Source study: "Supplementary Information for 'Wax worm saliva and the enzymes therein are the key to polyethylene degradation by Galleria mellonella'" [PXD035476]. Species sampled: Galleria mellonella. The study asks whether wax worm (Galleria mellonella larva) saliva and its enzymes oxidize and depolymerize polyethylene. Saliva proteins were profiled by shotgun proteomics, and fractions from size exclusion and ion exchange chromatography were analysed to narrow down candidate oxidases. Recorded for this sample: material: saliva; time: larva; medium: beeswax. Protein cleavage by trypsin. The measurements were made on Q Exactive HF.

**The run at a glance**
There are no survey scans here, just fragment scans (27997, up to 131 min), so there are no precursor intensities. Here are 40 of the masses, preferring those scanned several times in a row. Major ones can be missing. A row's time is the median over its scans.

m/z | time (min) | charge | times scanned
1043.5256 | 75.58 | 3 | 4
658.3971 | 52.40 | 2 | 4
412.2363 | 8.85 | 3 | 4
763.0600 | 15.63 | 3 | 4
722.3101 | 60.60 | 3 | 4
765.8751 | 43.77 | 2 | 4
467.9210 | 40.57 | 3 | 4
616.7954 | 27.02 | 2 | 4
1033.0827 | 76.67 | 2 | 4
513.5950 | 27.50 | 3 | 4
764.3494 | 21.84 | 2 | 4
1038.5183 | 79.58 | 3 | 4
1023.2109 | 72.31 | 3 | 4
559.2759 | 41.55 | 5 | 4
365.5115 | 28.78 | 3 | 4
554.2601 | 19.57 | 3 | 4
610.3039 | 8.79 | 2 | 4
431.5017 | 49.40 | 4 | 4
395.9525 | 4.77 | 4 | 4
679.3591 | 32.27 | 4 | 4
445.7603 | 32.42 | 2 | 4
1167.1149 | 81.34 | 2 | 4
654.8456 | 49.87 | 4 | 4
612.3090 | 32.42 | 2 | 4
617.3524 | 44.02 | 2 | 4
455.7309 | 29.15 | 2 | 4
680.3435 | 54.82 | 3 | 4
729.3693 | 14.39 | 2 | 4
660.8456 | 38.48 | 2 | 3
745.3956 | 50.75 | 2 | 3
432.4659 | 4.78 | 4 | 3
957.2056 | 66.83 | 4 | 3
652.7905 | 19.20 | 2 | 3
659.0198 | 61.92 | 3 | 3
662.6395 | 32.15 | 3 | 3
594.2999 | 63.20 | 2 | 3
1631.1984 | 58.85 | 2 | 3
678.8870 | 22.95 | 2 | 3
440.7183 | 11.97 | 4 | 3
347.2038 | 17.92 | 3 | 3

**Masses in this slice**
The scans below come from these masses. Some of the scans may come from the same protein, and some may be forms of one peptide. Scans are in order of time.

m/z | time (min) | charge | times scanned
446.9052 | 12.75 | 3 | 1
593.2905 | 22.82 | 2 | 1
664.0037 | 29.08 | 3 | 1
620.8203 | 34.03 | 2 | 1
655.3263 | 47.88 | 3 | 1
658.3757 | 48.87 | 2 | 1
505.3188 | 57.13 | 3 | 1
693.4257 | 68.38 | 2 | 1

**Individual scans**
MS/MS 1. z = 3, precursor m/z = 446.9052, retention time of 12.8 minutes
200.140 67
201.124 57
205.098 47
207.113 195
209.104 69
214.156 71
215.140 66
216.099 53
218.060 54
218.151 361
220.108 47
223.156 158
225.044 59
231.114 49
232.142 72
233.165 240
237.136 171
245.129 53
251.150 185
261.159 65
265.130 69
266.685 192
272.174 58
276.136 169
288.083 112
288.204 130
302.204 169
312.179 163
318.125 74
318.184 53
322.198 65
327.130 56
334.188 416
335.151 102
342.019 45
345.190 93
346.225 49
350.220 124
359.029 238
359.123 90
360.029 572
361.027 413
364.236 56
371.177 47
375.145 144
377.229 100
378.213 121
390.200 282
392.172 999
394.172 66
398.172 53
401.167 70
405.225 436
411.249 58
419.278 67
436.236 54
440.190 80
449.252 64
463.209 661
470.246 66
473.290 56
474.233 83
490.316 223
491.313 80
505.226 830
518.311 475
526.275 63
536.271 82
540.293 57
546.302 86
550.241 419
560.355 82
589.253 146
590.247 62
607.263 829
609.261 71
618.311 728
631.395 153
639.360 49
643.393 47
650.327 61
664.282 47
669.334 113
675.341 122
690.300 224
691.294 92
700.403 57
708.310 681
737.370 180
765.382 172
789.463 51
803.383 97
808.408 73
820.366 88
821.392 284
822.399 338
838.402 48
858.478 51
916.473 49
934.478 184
Assignment: APVHIITGSAGC(cam)R
How sure: high
Protein: Purple acid phosphatase (LOC113512971, A0A6J1WFX8)
Peak assignments:
216.099  int GSA
318.125  y2-NH3
334.188  int PVH
335.151  y2
350.220  int VHI
364.236  int HII
375.145  y3-NH3
377.229  a4
392.172  y3
405.225  b4
463.209  y4
490.316  a5
518.311  b5
536.271  y10²⁺
550.241  y5
560.355  int PVHII
589.253  y6-H2O
607.263  y6
631.395  b6
690.300  y7-H2O
708.310  y7
789.463  b8
803.383  y8-H2O
821.392  y8
858.478  b9-H2O
916.473  y9-H2O
934.478  y9

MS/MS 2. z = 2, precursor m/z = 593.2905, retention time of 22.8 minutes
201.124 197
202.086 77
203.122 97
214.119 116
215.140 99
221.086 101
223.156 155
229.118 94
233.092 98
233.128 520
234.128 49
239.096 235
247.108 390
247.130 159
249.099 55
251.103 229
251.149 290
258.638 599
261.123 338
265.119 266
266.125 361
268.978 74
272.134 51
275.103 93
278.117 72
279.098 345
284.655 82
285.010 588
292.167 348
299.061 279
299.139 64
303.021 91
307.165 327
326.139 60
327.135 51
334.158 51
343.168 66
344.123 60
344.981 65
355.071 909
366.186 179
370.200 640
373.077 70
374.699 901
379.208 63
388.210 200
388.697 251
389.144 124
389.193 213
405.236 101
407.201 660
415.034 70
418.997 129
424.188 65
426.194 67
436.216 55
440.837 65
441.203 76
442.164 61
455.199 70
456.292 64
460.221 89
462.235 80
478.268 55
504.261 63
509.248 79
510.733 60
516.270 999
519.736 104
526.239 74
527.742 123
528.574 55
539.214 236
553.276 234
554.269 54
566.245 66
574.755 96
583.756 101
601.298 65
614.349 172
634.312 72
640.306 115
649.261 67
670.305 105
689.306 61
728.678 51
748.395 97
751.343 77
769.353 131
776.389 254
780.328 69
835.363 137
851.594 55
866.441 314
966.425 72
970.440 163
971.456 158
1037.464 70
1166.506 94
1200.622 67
Assignment: HLHQPYYDL
How sure: high
Protein: Purple acid phosphatase (LOC113512971, A0A6J1WFX8)
Peak assignments:
223.156  a2
229.118  y2-H2O
247.130  y2
251.149  b2
258.638  b4²⁺
307.165  b5²⁺
370.200  b3-H2O
379.208  int LHQ
388.210  b3
388.697  b6²⁺
424.188  int PYY
442.164  int YYD
516.270  b4
526.239  int HQPY
527.742  b8²⁺
539.214  int PYYD
670.305  y5
748.395  a6
776.389  b6

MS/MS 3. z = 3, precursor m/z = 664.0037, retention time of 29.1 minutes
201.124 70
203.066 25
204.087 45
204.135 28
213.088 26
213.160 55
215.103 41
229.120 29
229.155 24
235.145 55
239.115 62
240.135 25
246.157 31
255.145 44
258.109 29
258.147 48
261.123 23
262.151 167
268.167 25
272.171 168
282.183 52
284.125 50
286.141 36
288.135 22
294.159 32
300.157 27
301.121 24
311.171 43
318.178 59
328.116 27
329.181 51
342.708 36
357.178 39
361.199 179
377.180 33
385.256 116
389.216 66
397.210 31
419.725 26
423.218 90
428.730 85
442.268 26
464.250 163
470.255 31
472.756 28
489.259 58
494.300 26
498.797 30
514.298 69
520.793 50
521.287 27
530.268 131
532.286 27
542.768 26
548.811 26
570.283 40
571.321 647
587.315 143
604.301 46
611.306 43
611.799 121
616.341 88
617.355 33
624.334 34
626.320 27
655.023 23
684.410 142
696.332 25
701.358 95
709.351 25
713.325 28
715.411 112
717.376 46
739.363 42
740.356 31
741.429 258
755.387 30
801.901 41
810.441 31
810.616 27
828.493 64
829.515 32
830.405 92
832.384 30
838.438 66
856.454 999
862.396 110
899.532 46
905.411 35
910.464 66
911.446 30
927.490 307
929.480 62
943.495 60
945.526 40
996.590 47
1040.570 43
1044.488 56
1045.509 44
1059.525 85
Assignment: THIHVEQVDVENPIDSR picked at isotope +2
How sure: high
Protein: Purple acid phosphatase (LOC113512971, A0A6J1WFX8)
Peak assignments:
239.115  b2
262.151  y2
294.159  y5²⁺
377.180  y3
423.218  b7²⁺
472.756  b8²⁺
489.259  b4
530.268  b9²⁺
570.283  y5-NH3
587.315  y5
701.358  y6
717.376  b6
830.405  y7
911.446  y8-H2O
929.480  y8
1044.488  y9
1059.525  b9

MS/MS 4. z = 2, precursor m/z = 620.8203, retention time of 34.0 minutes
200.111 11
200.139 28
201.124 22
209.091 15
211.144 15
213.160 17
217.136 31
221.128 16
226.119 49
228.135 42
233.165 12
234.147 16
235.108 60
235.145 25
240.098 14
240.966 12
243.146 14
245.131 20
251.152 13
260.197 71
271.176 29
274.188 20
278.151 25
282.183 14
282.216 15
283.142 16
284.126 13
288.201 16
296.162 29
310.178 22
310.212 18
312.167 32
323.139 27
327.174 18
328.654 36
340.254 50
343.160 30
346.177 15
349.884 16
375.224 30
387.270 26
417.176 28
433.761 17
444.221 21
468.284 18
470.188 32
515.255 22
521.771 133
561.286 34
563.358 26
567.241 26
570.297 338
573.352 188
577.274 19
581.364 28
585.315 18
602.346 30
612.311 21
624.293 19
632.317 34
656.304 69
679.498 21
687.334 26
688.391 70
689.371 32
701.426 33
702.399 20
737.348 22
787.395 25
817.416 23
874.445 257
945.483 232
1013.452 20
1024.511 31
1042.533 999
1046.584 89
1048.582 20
Assignment: TPPAGEDWVLR
How sure: high
Protein: Purple acid phosphatase (LOC113512971, A0A6J1WFX8)
Peak assignments:
213.160  int VL
226.119  int PAG
271.176  y2-NH3
278.151  b3-H2O
288.201  y2
296.162  b3
387.270  y3
470.188  int PAGED
521.771  y9²⁺
567.241  int PPAGED
570.297  y10²⁺
573.352  y4
612.311  prec-NH3²⁺
817.416  y6
874.445  y7
945.483  y8
1042.533  y9

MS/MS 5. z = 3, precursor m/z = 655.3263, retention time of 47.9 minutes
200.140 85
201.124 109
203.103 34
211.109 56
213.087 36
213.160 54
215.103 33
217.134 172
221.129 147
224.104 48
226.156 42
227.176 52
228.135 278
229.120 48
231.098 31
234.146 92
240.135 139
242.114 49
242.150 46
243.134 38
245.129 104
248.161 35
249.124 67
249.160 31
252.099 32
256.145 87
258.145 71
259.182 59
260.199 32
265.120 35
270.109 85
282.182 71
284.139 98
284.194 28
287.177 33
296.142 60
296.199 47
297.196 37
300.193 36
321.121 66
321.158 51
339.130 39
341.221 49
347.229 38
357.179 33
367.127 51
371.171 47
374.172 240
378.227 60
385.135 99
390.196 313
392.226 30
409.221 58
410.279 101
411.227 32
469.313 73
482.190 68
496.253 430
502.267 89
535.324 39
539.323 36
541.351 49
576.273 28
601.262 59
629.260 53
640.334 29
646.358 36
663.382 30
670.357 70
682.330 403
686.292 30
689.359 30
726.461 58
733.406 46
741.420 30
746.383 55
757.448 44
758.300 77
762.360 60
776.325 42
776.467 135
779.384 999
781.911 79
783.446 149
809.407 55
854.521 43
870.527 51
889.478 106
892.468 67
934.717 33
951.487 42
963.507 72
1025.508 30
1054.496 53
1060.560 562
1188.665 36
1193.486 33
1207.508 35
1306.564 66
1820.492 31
Assignment: EGTDPFEKPALPWSAYR
How sure: high
Protein: Purple acid phosphatase (LOC113512971, A0A6J1WFX8)
Peak assignments:
213.087  int DP
217.134  int PF-CO
226.156  int KP
240.135  int EK-H2O
245.129  int PF
256.145  int PW-CO
258.145  int EK
270.109  b3-H2O
282.182  int PAL
284.139  int PW
321.158  y2-NH3
371.171  int PWS
374.172  int PFE
385.135  b4-H2O
390.196  y6²⁺
409.221  y3
410.279  int KPAL
482.190  b5-H2O
496.253  y4
502.267  int PFEK
629.260  b6-H2O
670.357  int PFEKPA
682.330  y5
758.300  b7-H2O
762.360  y6-NH3
779.384  y6
892.468  y7
963.507  y8
1054.496  b10-H2O
1060.560  y9
1188.665  y10

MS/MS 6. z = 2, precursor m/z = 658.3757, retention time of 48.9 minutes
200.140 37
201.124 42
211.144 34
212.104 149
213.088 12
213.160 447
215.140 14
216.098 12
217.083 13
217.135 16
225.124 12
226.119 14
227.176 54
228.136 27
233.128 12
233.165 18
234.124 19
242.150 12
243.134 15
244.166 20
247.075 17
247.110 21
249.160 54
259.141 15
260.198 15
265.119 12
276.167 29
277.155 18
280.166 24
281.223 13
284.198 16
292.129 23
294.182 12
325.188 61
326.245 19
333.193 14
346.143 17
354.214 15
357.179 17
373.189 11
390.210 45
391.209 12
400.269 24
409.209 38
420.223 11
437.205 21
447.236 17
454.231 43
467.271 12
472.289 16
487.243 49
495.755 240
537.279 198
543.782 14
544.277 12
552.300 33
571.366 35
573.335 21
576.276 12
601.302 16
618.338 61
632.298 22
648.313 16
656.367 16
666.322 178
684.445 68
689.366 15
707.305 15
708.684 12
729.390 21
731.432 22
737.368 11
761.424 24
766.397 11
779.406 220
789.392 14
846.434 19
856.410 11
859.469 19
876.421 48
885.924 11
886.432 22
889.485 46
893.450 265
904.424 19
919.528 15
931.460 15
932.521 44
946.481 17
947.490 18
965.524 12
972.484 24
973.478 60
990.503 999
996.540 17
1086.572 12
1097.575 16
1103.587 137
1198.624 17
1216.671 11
Assignment: VLLPNLEFNTR
How sure: high
Protein: Purple acid phosphatase (LOC113512971, A0A6J1WFX8)
Peak assignments:
200.140  int NL-CO
211.144  int LP
212.104  int PN
213.160  b2
215.140  int LE-CO
216.098  int NT
225.124  int LE-H2O
227.176  int LL
228.136  int NL
243.134  int LE
259.141  y2-NH3
276.167  y2
325.188  int LPN
326.245  b3
357.179  int NLE
390.210  y3
454.231  int PNLE
487.243  y8-NH3²⁺
495.755  y8²⁺
537.279  y4
543.782  y9-NH3²⁺
552.300  y9²⁺
601.302  int PNLEF
648.313  y5-H2O
666.322  y5
779.406  y6
876.421  y7-NH3
893.450  y7
972.484  y8-H2O
973.478  y8-NH3
990.503  y8
1103.587  y9
1216.671  y10

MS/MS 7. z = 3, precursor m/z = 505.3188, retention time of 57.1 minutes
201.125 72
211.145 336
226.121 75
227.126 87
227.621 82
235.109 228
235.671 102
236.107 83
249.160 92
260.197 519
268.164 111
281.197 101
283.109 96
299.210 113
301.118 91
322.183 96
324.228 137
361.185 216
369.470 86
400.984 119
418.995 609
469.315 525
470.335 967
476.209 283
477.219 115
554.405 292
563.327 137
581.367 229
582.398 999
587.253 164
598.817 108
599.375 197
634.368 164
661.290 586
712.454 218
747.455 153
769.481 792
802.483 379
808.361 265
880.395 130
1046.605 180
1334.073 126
Assignment: KGLLGLYGLEPLLK
How sure: high
Protein: Purple acid phosphatase (LOC113512971, A0A6J1WFX8)
Peak assignments:
211.145  int PL
235.671  y4²⁺
260.197  y2
281.197  b3-H2O
299.210  b3
324.228  int PLL
469.315  b5
470.335  y4
554.405  a6
581.367  y5-H2O
582.398  b6
599.375  y5
712.454  y6
769.481  y7
802.483  b8
Looks chimeric with: ATIFSLAFGQDADR (3+), giving y3 361.185, y4 476.209, y6 661.290, y7 808.361

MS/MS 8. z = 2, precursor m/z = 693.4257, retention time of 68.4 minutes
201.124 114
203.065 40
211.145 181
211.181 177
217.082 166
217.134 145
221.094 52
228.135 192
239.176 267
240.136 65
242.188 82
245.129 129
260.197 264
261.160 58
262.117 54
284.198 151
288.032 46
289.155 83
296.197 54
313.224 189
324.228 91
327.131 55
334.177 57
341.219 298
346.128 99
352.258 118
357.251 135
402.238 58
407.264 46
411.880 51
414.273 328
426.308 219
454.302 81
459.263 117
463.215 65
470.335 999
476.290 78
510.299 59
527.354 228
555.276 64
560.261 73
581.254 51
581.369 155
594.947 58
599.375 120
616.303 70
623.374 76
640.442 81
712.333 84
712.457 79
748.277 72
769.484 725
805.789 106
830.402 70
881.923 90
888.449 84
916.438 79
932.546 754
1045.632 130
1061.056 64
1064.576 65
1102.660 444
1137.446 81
Compared with scan 7, the neutral mass is about 128.10 Da lighter. Recurring here: scan 7's y2, y4, y5, y6 and y7. Shifted by that mass: that scan's b5 to 341.219 (b4 here), b6 to 454.302 (b5 here).
Assignment: GLLGLYGLEPLLK
How sure: high
Protein: Purple acid phosphatase (LOC113512971, A0A6J1WFX8)
Peak assignments:
211.145  int PL
221.094  int YG
242.188  y2-H2O
260.197  y2
284.198  b3
313.224  a4
324.228  int PLL
334.177  int GLY
341.219  b4
426.308  a5
454.302  b5
470.335  y4
581.369  y5-H2O
599.375  y5
712.457  y6
769.484  y7
932.546  y8
1045.632  y9
1102.660  y10

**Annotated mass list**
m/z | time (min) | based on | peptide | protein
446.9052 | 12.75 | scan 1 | APVHIITGSAGC(cam)R | Purple acid phosphatase (A0A6J1WFX8)
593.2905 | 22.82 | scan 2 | HLHQPYYDL | Purple acid phosphatase (A0A6J1WFX8)
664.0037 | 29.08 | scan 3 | THIHVEQVDVENPIDSR picked at isotope +2 | Purple acid phosphatase (A0A6J1WFX8)
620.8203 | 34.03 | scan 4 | TPPAGEDWVLR | Purple acid phosphatase (A0A6J1WFX8)
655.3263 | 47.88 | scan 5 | EGTDPFEKPALPWSAYR | Purple acid phosphatase (A0A6J1WFX8)
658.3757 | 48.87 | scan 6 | VLLPNLEFNTR | Purple acid phosphatase (A0A6J1WFX8)
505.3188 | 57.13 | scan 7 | KGLLGLYGLEPLLK | Purple acid phosphatase (A0A6J1WFX8)
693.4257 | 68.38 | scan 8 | GLLGLYGLEPLLK | Purple acid phosphatase (A0A6J1WFX8)

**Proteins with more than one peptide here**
- Scans 1, 2, 3, 4, 5, 6, 7 and 8: 8 peptides of Purple acid phosphatase (LOC113512971, A0A6J1WFX8). These scans cover residues 87-97, 116-126, 299-312, 352-381, 396-412 and 425-433 of its 433 residues.